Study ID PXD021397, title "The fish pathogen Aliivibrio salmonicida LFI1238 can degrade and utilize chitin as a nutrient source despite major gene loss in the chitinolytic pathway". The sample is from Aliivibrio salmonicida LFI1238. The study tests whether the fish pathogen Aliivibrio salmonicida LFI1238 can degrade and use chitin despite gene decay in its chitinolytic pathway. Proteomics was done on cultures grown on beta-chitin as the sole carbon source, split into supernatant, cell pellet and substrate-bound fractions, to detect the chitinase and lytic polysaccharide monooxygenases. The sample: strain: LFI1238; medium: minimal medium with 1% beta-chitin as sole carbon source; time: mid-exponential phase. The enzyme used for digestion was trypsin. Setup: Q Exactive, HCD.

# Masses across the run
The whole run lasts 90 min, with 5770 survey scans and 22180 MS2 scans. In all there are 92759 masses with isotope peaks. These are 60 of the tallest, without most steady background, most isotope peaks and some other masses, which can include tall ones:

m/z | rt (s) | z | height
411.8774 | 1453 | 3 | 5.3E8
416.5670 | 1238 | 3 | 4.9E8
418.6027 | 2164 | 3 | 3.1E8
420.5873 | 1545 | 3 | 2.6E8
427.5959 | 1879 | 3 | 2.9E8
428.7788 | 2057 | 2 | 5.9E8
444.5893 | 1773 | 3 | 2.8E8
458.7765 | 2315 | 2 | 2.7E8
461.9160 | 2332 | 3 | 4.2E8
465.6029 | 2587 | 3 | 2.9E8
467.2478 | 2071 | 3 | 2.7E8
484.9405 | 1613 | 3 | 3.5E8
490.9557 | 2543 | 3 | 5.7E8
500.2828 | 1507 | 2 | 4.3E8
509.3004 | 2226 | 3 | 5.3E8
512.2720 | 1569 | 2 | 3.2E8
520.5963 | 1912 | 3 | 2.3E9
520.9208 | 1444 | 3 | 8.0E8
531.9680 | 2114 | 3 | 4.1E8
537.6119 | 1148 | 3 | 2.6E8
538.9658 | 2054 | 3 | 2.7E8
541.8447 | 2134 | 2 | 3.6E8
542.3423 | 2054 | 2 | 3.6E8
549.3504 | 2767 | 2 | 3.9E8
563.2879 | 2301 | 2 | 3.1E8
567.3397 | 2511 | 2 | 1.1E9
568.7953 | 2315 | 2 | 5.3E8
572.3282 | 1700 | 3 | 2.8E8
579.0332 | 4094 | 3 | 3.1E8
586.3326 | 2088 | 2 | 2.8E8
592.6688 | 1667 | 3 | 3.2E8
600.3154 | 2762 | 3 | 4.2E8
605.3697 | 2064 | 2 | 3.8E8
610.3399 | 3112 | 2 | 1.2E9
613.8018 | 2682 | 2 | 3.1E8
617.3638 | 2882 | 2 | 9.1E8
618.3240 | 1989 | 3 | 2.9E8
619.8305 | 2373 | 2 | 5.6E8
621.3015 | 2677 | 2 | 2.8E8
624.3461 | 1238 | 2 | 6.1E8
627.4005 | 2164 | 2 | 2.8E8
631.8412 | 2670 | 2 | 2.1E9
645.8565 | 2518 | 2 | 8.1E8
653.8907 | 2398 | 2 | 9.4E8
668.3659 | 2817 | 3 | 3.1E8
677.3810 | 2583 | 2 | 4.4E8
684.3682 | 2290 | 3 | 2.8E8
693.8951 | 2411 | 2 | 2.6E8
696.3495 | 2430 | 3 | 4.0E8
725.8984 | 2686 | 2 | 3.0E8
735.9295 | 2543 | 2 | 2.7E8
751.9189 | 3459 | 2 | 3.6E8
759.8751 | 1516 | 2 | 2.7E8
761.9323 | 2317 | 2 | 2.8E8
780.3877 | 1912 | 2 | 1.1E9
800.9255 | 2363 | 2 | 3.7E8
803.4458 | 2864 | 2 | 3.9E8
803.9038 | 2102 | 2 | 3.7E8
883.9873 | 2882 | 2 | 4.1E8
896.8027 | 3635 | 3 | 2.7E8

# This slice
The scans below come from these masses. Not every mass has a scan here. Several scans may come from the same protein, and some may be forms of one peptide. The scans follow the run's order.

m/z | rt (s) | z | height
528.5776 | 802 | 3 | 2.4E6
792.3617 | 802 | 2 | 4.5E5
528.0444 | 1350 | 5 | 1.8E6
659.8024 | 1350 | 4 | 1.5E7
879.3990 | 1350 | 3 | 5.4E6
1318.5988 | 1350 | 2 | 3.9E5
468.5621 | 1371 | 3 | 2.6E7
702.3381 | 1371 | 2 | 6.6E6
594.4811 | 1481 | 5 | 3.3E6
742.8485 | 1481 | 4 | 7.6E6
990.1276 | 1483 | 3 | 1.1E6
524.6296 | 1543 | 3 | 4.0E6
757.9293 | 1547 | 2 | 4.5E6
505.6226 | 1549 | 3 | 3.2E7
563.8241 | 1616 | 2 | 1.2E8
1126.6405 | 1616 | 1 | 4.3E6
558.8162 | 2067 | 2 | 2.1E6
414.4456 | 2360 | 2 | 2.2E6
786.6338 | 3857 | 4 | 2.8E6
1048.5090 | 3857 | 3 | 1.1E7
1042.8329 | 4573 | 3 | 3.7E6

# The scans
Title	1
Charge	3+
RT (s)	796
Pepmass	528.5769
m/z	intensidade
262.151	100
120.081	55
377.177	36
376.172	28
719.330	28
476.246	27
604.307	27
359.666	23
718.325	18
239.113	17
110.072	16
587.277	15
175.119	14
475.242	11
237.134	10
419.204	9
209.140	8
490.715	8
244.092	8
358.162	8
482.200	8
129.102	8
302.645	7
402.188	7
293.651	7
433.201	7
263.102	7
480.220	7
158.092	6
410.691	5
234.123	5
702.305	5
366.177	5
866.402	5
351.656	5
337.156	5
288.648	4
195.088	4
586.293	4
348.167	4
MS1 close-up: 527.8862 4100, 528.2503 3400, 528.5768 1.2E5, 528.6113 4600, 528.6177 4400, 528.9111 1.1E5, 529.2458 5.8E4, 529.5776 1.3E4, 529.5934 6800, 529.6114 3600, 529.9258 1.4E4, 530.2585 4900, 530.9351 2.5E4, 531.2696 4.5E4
Fragment matches:
| m/z | ion |
|---|---|
| 110.072 | Imm-H |
| 120.081 | Imm-F |
| 158.092 | y1-NH3+ |
| 175.119 | y1+ |
| 209.140 | internal HV-CO |
| 237.134 | internal HV |
| 239.113 | b2+ |
| 244.092 | internal EN |
| 262.151 | y2+ |
| 263.102 | internal FD |
| 293.651 | y5-H2O++ |
| 302.645 | b5++ |
| 348.167 | internal HVE-H2O |
| 351.656 | y6-NH3++ |
| 358.162 | b3-H2O+ |
| 359.666 | b6++ |
| 366.177 | internal HVE |
| 376.172 | b3+ |
| 377.177 | y3+ |
| 433.201 | b7++ |
| 475.242 | b4+ |
| 476.246 | y4+ |
| 480.220 | internal HVEN |
| 482.200 | b8-NH3++ |
| 490.715 | b8++ |
| 586.293 | y5-H2O+ |
| 587.277 | y5-NH3+ |
| 604.307 | y5+ |
| 702.305 | y6-NH3+ |
| 718.325 | b6+ |
| 719.330 | y6+ |
| 866.402 | y7+ |
First choice: THHVENFDQVDSR (prob. 99%)

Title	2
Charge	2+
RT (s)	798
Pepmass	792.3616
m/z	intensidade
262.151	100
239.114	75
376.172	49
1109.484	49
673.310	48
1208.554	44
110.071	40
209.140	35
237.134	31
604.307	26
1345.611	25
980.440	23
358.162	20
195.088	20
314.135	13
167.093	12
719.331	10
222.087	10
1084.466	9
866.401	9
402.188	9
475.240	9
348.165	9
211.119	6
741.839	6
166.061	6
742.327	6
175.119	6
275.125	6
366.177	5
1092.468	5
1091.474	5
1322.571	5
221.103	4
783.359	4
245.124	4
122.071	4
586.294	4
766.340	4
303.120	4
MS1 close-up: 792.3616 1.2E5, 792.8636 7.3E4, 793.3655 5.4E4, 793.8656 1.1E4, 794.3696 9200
Same neutral mass as scan 1, at another charge and at about the same time. Shared peaks include scan 1's b2+, b3+, b4+, y1+, y2+, y5+, y6+ and y7+.
Fragment matches:
| m/z | ion |
|---|---|
| 110.071 | Imm-H |
| 175.119 | y1+ |
| 209.140 | internal HV-CO |
| 211.119 | a2+ |
| 221.103 | b2-H2O+ |
| 237.134 | internal HV |
| 239.114 | b2+ |
| 245.124 | y2-NH3+ |
| 262.151 | y2+ |
| 275.125 | internal HH |
| 348.165 | internal HVE-H2O |
| 358.162 | b3-H2O+ |
| 366.177 | internal HVE |
| 376.172 | b3+ |
| 475.240 | b4+ |
| 586.294 | y5-H2O+ |
| 604.307 | y5+ |
| 673.310 | y11++ |
| 719.331 | y6+ |
| 741.839 | y12++ |
| 783.359 | precursor-H2O++ |
| 866.401 | y7+ |
| 1109.484 | y9+ |
| 1208.554 | y10+ |
| 1322.571 | b11+ |
| 1345.611 | y11+ |
First choice: THHVENFDQVDSR (prob. 99%)

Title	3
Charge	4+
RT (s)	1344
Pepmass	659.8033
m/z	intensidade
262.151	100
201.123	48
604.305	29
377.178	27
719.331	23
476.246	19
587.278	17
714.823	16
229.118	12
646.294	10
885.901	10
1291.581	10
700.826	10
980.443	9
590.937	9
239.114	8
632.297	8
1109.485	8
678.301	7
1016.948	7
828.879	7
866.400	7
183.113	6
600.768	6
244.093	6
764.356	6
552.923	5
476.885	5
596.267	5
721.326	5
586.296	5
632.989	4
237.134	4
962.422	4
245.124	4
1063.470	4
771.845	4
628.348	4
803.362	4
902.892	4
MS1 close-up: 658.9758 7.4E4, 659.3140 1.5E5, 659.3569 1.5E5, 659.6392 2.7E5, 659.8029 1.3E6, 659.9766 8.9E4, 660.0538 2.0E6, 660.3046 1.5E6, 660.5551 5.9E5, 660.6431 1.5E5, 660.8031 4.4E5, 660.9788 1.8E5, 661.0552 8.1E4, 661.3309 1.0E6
Compared with scan 1, the neutral mass is about 1052.48 Da heavier. Shared peaks include scan 1's y2+, y3+, y4+, y5+, y6+ and y7+. Shifted by that mass, divided by the ion's charge: scan 1's b2+ to 1291.581 (b10+ here), b5++ to 828.879 (b13++ here), b6++ to 885.901 (b14++ here), b8++ to 1016.948 (b16++ here).
Fragment matches:
| m/z | ion |
|---|---|
| 201.123 | a2+ |
| 229.118 | b2+ |
| 237.134 | internal HV |
| 239.114 | internal TH |
| 244.093 | internal EN |
| 245.124 | y2-NH3+ |
| 262.151 | y2+ |
| 377.178 | y3+ |
| 476.246 | y4+ |
| 476.885 | b11+++ |
| 552.923 | b13+++ |
| 586.296 | y5-H2O+ |
| 587.278 | y5-NH3+ |
| 590.937 | b14+++ |
| 596.267 | b5+ |
| 604.305 | y5+ |
| 646.294 | b10++ |
| 678.301 | b16+++ |
| 714.823 | b11++ |
| 719.331 | y6+ |
| 764.356 | b12++ |
| 803.362 | y19+++ |
| 828.879 | b13++ |
| 866.400 | y7+ |
| 885.901 | b14++ |
| 980.443 | y8+ |
| 1016.948 | b16++ |
| 1109.485 | y9+ |
| 1291.581 | b10+ |
First choice: DLTHEWDRTHHVENFDQVDSR (prob. 99%)

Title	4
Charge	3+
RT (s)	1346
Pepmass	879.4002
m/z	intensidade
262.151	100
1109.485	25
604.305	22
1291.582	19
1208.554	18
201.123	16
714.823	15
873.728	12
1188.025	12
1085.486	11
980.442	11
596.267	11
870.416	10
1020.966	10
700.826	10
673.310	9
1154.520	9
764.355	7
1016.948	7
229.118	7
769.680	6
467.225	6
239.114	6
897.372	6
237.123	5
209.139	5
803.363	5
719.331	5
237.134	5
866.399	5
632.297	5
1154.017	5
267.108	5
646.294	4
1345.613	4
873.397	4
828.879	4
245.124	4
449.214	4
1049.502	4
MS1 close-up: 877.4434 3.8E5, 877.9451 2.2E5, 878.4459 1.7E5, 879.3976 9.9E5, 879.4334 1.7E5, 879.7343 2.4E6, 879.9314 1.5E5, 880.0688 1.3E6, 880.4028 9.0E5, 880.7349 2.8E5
Same neutral mass as scan 3, at another charge and at about the same time. The peaks in common include that scan's b16++, y2+, y5+, y6+, y7+, y8+, y9+ and y19+++.
Fragment matches:
| m/z | ion |
|---|---|
| 201.123 | a2+ |
| 209.139 | internal HV-CO |
| 229.118 | b2+ |
| 237.134 | internal HV |
| 239.114 | internal TH |
| 245.124 | y2-NH3+ |
| 262.151 | y2+ |
| 267.108 | internal HE |
| 449.214 | b4-H2O+ |
| 467.225 | b4+ |
| 596.267 | b5+ |
| 604.305 | y5+ |
| 646.294 | b10++ |
| 673.310 | y11++ |
| 714.823 | b11++ |
| 719.331 | y6+ |
| 764.355 | b12++ |
| 769.680 | y18+++ |
| 803.363 | y19+++ |
| 828.879 | b13++ |
| 866.399 | y7+ |
| 870.416 | y14++ |
| 873.397 | precursor-H2O+++ |
| 873.728 | precursor-NH3+++ |
| 897.372 | b7+ |
| 980.442 | y8+ |
| 1016.948 | b16++ |
| 1020.966 | y16++ |
| 1085.486 | y17++ |
| 1109.485 | y9+ |
| 1154.017 | y18++ |
| 1154.520 | b9+ |
| 1188.025 | b19++ |
| 1208.554 | y10+ |
| 1291.582 | b10+ |
| 1345.613 | y11+ |
First choice: DLTHEWDRTHHVENFDQVDSR (prob. 99%)

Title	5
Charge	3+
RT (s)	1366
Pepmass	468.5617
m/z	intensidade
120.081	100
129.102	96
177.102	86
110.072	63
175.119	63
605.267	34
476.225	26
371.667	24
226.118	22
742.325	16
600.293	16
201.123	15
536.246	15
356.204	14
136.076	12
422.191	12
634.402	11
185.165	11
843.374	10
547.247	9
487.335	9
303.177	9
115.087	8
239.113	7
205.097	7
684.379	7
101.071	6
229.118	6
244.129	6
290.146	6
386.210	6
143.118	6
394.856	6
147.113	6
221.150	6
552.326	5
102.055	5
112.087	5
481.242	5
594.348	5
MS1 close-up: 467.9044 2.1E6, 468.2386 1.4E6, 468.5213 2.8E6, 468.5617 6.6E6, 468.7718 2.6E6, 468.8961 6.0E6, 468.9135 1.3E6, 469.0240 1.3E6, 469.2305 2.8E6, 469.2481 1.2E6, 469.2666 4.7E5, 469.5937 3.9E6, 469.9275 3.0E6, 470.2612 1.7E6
Fragment matches:
| m/z | ion |
|---|---|
| 102.055 | Imm-E |
| 110.072 | Imm-H |
| 112.087 | Imm-R-NH3 |
| 120.081 | Imm-F |
| 175.119 | y1+ |
| 177.102 | a2+ |
| 201.123 | internal DL-CO |
| 205.097 | b2+ |
| 229.118 | internal DL |
| 239.113 | internal TH |
| 244.129 | internal KD |
| 290.146 | y2+ |
| 371.667 | y5++ |
| 422.191 | y6++ |
| 476.225 | y3+ |
| 481.242 | internal LTHE |
| 536.246 | y8++ |
| 600.293 | y9++ |
| 605.267 | y4+ |
| 742.325 | y5+ |
| 843.374 | y6+ |
First choice: GFKDLTHEWDR (prob. 99%)

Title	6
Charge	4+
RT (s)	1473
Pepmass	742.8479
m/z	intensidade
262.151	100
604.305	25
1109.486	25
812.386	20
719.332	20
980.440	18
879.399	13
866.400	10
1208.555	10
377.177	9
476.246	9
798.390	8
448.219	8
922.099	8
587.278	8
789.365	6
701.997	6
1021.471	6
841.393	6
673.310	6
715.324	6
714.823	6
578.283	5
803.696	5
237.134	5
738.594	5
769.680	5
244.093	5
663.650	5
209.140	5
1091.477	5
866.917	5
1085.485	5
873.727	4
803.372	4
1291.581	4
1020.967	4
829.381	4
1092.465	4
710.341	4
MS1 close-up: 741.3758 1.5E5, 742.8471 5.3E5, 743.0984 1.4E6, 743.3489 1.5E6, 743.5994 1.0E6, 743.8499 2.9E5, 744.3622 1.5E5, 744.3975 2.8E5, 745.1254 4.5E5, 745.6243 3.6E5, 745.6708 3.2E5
Compared with scan 3, the neutral mass is about 332.18 Da heavier. The peaks in common include that scan's y2+, y3+, y4+, y5+, y6+, y7+, y8+ and y9+. Shifted by that mass, divided by the ion's charge: that scan's b10++ to 812.386 (b13++ here), b13+++ to 663.650 (b16+++ here).
Fragment matches:
| m/z | ion |
|---|---|
| 209.140 | internal HV-CO |
| 237.134 | internal HV |
| 244.093 | internal EN |
| 262.151 | y2+ |
| 377.177 | y3+ |
| 448.219 | b4+ |
| 476.246 | y4+ |
| 587.278 | y5-NH3+ |
| 604.305 | y5+ |
| 663.650 | b16+++ |
| 673.310 | y11++ |
| 719.332 | y6+ |
| 738.594 | precursor-NH3++++ |
| 769.680 | y18+++ |
| 812.386 | b13++ |
| 866.400 | y7+ |
| 879.399 | y21+++ |
| 922.099 | y22+++ |
| 980.440 | y8+ |
| 1020.967 | y16++ |
| 1021.471 | y16++ 13C |
| 1085.485 | y17++ |
| 1091.477 | y9-H2O+ |
| 1092.465 | y9-NH3+ |
| 1109.486 | y9+ |
| 1208.555 | y10+ |
First choice: GFKDLTHEWDRTHHVENFDQVDSR (prob. 99%)

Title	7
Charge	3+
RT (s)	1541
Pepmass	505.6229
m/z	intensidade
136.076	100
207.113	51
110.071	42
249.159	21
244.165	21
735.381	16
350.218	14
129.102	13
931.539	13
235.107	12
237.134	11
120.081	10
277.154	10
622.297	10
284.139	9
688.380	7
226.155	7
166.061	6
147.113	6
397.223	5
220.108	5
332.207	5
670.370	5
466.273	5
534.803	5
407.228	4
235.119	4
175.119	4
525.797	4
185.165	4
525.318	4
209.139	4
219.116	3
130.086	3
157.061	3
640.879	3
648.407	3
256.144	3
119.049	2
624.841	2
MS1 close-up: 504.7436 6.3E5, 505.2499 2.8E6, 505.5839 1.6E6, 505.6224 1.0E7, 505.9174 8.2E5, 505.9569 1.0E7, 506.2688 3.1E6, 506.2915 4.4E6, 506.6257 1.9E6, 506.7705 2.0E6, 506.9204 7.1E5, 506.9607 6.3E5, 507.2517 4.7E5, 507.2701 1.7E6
Fragment matches:
| m/z | ion |
|---|---|
| 110.071 | Imm-H |
| 129.102 | y1-H2O+ |
| 130.086 | y1-NH3+ |
| 136.076 | Imm-Y |
| 147.113 | y1+ |
| 207.113 | a2+ |
| 209.139 | internal VH-CO |
| 226.155 | y2-H2O+ |
| 235.107 | b2+ |
| 235.119 | internal HP |
| 237.134 | internal VH |
| 244.165 | y2+ |
| 249.159 | internal YL-CO |
| 256.144 | internal PW-CO |
| 277.154 | internal YL |
| 284.139 | internal PW |
| 350.218 | internal LVH |
| 397.223 | internal PWL |
| 407.228 | y3+ |
| 466.273 | y7++ |
| 525.318 | internal PWLK |
| 534.803 | y8++ |
| 640.879 | y10++ |
| 648.407 | y5+ |
| 688.380 | internal PWLKY |
| 931.539 | y7+ |
First choice: AYLVHPWLKYPK (prob. 99%)

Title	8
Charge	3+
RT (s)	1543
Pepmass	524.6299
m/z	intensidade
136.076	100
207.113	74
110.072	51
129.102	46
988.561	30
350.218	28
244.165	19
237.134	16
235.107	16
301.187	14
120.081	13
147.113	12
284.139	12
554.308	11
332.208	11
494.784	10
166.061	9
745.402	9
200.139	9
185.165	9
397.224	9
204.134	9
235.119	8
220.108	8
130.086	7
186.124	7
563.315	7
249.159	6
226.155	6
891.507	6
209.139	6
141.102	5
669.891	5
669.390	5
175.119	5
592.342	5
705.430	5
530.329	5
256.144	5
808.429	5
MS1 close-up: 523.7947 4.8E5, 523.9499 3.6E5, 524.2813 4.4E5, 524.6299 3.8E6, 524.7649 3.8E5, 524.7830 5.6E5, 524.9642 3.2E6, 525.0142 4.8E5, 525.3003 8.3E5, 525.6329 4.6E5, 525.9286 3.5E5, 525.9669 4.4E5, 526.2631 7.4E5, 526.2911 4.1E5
Relative to scan 7, the neutral mass is about 57.02 Da heavier. The peaks in common include that scan's b2+, y1+ and y2+. Shifted by that mass, divided by the ion's charge: that scan's y5+ to 705.430, y7+ to 988.561, y7++ to 494.784, y8++ to 563.315, y10++ to 669.390.
Fragment matches:
| m/z | ion |
|---|---|
| 110.072 | Imm-H |
| 129.102 | y1-H2O+ |
| 130.086 | y1-NH3+ |
| 136.076 | Imm-Y |
| 147.113 | y1+ |
| 207.113 | a2+ |
| 209.139 | internal VH-CO |
| 226.155 | y2-H2O+ |
| 235.107 | b2+ |
| 235.119 | internal HP |
| 237.134 | internal VH |
| 244.165 | y2+ |
| 256.144 | internal PW-CO |
| 284.139 | internal PW |
| 350.218 | internal LVH |
| 397.224 | internal PWL |
| 494.784 | y7++ |
| 563.315 | y8++ |
| 592.342 | y4+ |
| 669.390 | y10++ |
| 669.891 | y10++ 13C |
| 705.430 | y5+ |
| 745.402 | internal PWLK[+57.0215]Y |
| 891.507 | y6+ |
| 988.561 | y7+ |
First choice: AYLVHPWLK[+57.0215]YPK (prob. 75%)

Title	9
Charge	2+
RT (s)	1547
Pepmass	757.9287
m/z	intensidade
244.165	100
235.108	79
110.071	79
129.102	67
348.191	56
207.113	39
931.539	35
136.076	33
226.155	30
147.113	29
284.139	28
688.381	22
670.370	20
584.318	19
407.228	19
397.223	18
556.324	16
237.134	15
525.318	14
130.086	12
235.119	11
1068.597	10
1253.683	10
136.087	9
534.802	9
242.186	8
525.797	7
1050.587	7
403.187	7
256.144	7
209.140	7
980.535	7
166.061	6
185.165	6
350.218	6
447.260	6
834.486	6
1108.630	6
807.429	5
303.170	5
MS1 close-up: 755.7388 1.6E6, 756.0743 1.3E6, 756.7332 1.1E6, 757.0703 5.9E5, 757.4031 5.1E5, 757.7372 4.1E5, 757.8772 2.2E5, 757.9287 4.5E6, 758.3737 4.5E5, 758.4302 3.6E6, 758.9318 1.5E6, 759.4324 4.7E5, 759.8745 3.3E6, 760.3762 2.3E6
The same neutral mass as scan 7, at another charge and at about the same time. Recurring here: scan 7's b2+, y1+, y2+, y3+, y7+ and y8++.
Fragment matches:
| m/z | ion |
|---|---|
| 110.071 | Imm-H |
| 129.102 | y1-H2O+ |
| 130.086 | y1-NH3+ |
| 136.076 | Imm-Y |
| 147.113 | y1+ |
| 207.113 | a2+ |
| 209.140 | internal VH-CO |
| 226.155 | y2-H2O+ |
| 235.108 | b2+ |
| 235.119 | internal HP |
| 237.134 | internal VH |
| 242.186 | internal LK |
| 244.165 | y2+ |
| 256.144 | internal PW-CO |
| 284.139 | internal PW |
| 348.191 | b3+ |
| 350.218 | internal LVH |
| 397.223 | internal PWL |
| 407.228 | y3+ |
| 447.260 | b4+ |
| 525.318 | internal PWLK |
| 534.802 | y8++ |
| 556.324 | a5+ |
| 584.318 | b5+ |
| 688.381 | internal PWLKY |
| 834.486 | y6+ |
| 931.539 | y7+ |
| 980.535 | b8+ |
| 1068.597 | y8+ |
| 1108.630 | b9+ |
| 1253.683 | b10-H2O+ |
First choice: AYLVHPWLKYPK (prob. 99%)

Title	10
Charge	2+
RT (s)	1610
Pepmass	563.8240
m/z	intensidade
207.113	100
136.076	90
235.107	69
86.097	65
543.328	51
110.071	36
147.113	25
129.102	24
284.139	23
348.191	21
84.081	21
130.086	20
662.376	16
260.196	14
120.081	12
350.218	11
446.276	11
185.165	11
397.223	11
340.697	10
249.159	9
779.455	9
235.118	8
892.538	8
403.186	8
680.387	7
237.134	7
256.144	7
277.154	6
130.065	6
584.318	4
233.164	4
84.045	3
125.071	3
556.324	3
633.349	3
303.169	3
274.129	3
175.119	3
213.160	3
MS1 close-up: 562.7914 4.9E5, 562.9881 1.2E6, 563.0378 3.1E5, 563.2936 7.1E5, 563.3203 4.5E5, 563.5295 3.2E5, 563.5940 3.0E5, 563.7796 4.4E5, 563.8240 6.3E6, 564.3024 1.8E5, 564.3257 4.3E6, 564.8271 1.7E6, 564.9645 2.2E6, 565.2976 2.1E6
Against scan 9, the neutral mass is about 388.21 Da lighter. Shared peaks include scan 9's b2+, b3+, b5+ and y1+. Shifted by that mass, divided by the ion's charge: that scan's y6+ to 446.276 (y3+ here), y7+ to 543.328 (y4+ here), y8+ to 680.387 (y5+ here), y8++ to 340.697 (y5++ here).
Fragment matches:
| m/z | ion |
|---|---|
| 84.081 | Imm-K-NH3 |
| 86.097 | Imm-L/I |
| 110.071 | Imm-H |
| 129.102 | y1-H2O+ |
| 130.086 | y1-NH3+ |
| 136.076 | Imm-Y |
| 147.113 | y1+ |
| 185.165 | internal LV-CO |
| 207.113 | a2+ |
| 213.160 | internal LV |
| 235.107 | b2+ |
| 235.118 | internal HP |
| 237.134 | internal VH |
| 249.159 | internal YL-CO |
| 256.144 | internal PW-CO |
| 260.196 | y2+ |
| 277.154 | internal YL |
| 284.139 | internal PW |
| 340.697 | y5++ |
| 348.191 | b3+ |
| 350.218 | internal LVH |
| 397.223 | internal PWL |
| 446.276 | y3+ |
| 543.328 | y4+ |
| 556.324 | a5+ |
| 584.318 | b5+ |
| 680.387 | y5+ |
| 779.455 | y6+ |
| 892.538 | y7+ |
First choice: AYLVHPWLK (prob. 99%)

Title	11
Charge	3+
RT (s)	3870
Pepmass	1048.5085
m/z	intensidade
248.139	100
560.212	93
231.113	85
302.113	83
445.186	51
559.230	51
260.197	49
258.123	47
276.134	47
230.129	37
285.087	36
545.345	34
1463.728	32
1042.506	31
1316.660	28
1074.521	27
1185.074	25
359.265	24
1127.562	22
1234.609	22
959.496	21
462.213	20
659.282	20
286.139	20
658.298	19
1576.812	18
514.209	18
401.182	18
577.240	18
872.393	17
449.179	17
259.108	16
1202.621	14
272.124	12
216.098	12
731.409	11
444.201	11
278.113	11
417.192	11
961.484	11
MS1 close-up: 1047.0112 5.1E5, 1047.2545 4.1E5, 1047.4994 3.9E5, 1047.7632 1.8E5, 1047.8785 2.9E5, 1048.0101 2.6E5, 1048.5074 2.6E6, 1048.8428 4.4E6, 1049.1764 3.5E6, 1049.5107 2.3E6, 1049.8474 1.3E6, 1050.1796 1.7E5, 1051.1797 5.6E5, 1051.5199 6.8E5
Fragment matches:
| m/z | ion |
|---|---|
| 216.098 | internal NT |
| 248.139 | a2+ |
| 258.123 | b2-H2O+ |
| 259.108 | b2-NH3+ |
| 260.197 | y2+ |
| 272.124 | internal VDG |
| 276.134 | b2+ |
| 278.113 | internal YN |
| 286.139 | internal DGL |
| 302.113 | internal WD |
| 359.265 | y3+ |
| 401.182 | internal WDV |
| 444.201 | b3-H2O+ |
| 445.186 | b3-NH3+ |
| 449.179 | internal FWD |
| 462.213 | b3+ |
| 545.345 | y4+ |
| 559.230 | b4-H2O+ |
| 560.212 | b4-NH3+ |
| 577.240 | b4+ |
| 658.298 | b5-H2O+ |
| 659.282 | b5-NH3+ |
| 731.409 | y6+ |
| 872.393 | b7-H2O+ |
| 959.496 | y8+ |
| 1042.506 | y17++ |
| 1074.521 | y9+ |
| 1127.562 | y19++ |
| 1185.074 | y20++ |
| 1202.621 | y10+ |
| 1234.609 | y21++ |
| 1316.660 | y11+ |
| 1463.728 | y12+ |
| 1576.812 | y13+ |
First choice: QFWDVVDGLYNTELFNKDNNGEWVLK (prob. 99%)

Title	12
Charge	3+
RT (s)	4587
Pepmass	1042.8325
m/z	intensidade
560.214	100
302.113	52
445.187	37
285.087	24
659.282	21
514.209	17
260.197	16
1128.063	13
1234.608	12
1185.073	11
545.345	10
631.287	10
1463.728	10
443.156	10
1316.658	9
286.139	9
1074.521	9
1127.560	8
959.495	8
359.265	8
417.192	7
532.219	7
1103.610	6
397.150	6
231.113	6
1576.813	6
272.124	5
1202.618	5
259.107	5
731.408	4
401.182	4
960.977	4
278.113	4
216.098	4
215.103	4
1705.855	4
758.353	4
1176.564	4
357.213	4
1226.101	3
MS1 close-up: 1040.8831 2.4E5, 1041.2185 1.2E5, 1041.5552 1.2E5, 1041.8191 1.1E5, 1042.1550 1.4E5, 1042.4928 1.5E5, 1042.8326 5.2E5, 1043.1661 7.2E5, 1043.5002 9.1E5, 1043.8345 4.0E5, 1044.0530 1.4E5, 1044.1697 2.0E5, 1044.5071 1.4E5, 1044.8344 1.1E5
Compared with scan 11, the neutral mass is about 17.03 Da lighter. Recurring here: scan 11's y9+, y10+, y11+, y12+, y13+, y19++, y20++ and y21++. Shifted by that mass: scan 11's b2+ to 259.107, b3+ to 445.187, b4+ to 560.214.
Fragment matches:
| m/z | ion |
|---|---|
| 215.103 | internal DV |
| 216.098 | internal NT |
| 231.113 | a2+ |
| 259.107 | b2+ |
| 260.197 | y2+ |
| 272.124 | internal VDG |
| 278.113 | internal YN |
| 286.139 | internal DGL |
| 302.113 | internal WD |
| 359.265 | y3+ |
| 401.182 | internal WDV |
| 417.192 | a3+ |
| 445.187 | b3+ |
| 532.219 | a4+ |
| 545.345 | y4+ |
| 560.214 | b4+ |
| 631.287 | a5+ |
| 659.282 | b5+ |
| 731.408 | y6+ |
| 758.353 | b6+ |
| 959.495 | y8+ |
| 960.977 | y16++ |
| 1074.521 | y9+ |
| 1127.560 | y19++ |
| 1128.063 | y19++ 13C |
| 1176.564 | y20-NH3++ |
| 1185.073 | y20++ |
| 1202.618 | y10+ |
| 1226.101 | y21-NH3++ |
| 1234.608 | y21++ |
| 1316.658 | y11+ |
| 1463.728 | y12+ |
| 1576.813 | y13+ |
| 1705.855 | y14+ |
First choice: [-17.0265]-QFWDVVDGLYNTELFNKDNNGEWVLK (prob. 99%)

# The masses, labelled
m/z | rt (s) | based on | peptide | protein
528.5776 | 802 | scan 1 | THHVENFDQVDSR | Putative outer membrane protein (B6EPC2)
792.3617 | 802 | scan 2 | THHVENFDQVDSR | Putative outer membrane protein (B6EPC2)
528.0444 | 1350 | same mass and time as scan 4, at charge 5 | DLTHEWDRTHHVENFDQVDSR | Putative outer membrane protein (B6EPC2)
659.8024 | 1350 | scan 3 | DLTHEWDRTHHVENFDQVDSR | Putative outer membrane protein (B6EPC2)
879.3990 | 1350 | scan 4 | DLTHEWDRTHHVENFDQVDSR | Putative outer membrane protein (B6EPC2)
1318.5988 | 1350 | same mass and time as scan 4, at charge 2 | DLTHEWDRTHHVENFDQVDSR | Putative outer membrane protein (B6EPC2)
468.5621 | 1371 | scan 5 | GFKDLTHEWDR | Putative outer membrane protein (B6EPC2)
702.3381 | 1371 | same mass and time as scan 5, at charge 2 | GFKDLTHEWDR | Putative outer membrane protein (B6EPC2)
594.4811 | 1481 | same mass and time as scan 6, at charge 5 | GFKDLTHEWDRTHHVENFDQVDSR | Putative outer membrane protein (B6EPC2)
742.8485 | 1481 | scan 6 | GFKDLTHEWDRTHHVENFDQVDSR | Putative outer membrane protein (B6EPC2)
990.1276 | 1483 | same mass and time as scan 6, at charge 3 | GFKDLTHEWDRTHHVENFDQVDSR | Putative outer membrane protein (B6EPC2)
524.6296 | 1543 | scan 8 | AYLVHPWLK[+57.0215]YPK (uncertain) | Putative outer membrane protein (B6EPC2), if the peptide is right
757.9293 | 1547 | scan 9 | AYLVHPWLKYPK | Putative outer membrane protein (B6EPC2)
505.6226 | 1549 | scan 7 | AYLVHPWLKYPK | Putative outer membrane protein (B6EPC2)
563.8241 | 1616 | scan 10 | AYLVHPWLK | Putative outer membrane protein (B6EPC2)
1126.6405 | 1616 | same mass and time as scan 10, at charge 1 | AYLVHPWLK | Putative outer membrane protein (B6EPC2)
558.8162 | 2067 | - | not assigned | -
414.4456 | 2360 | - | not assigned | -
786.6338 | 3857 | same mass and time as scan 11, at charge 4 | QFWDVVDGLYNTELFNKDNNGEWVLK | Putative outer membrane protein (B6EPC2)
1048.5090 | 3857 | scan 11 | QFWDVVDGLYNTELFNKDNNGEWVLK | Putative outer membrane protein (B6EPC2)
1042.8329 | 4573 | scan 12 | [-17.0265]-QFWDVVDGLYNTELFNKDNNGEWVLK | Putative outer membrane protein (B6EPC2)

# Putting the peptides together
- Scans 1, 2, 3, 4, 5, 6, 7, 9, 10, 11 and 12: 7 peptides of Putative outer membrane protein (VSAL_I0165, B6EPC2). These scans cover residues 252-287 and 340-365 of its 367 residues. Scan 8 may belong here too.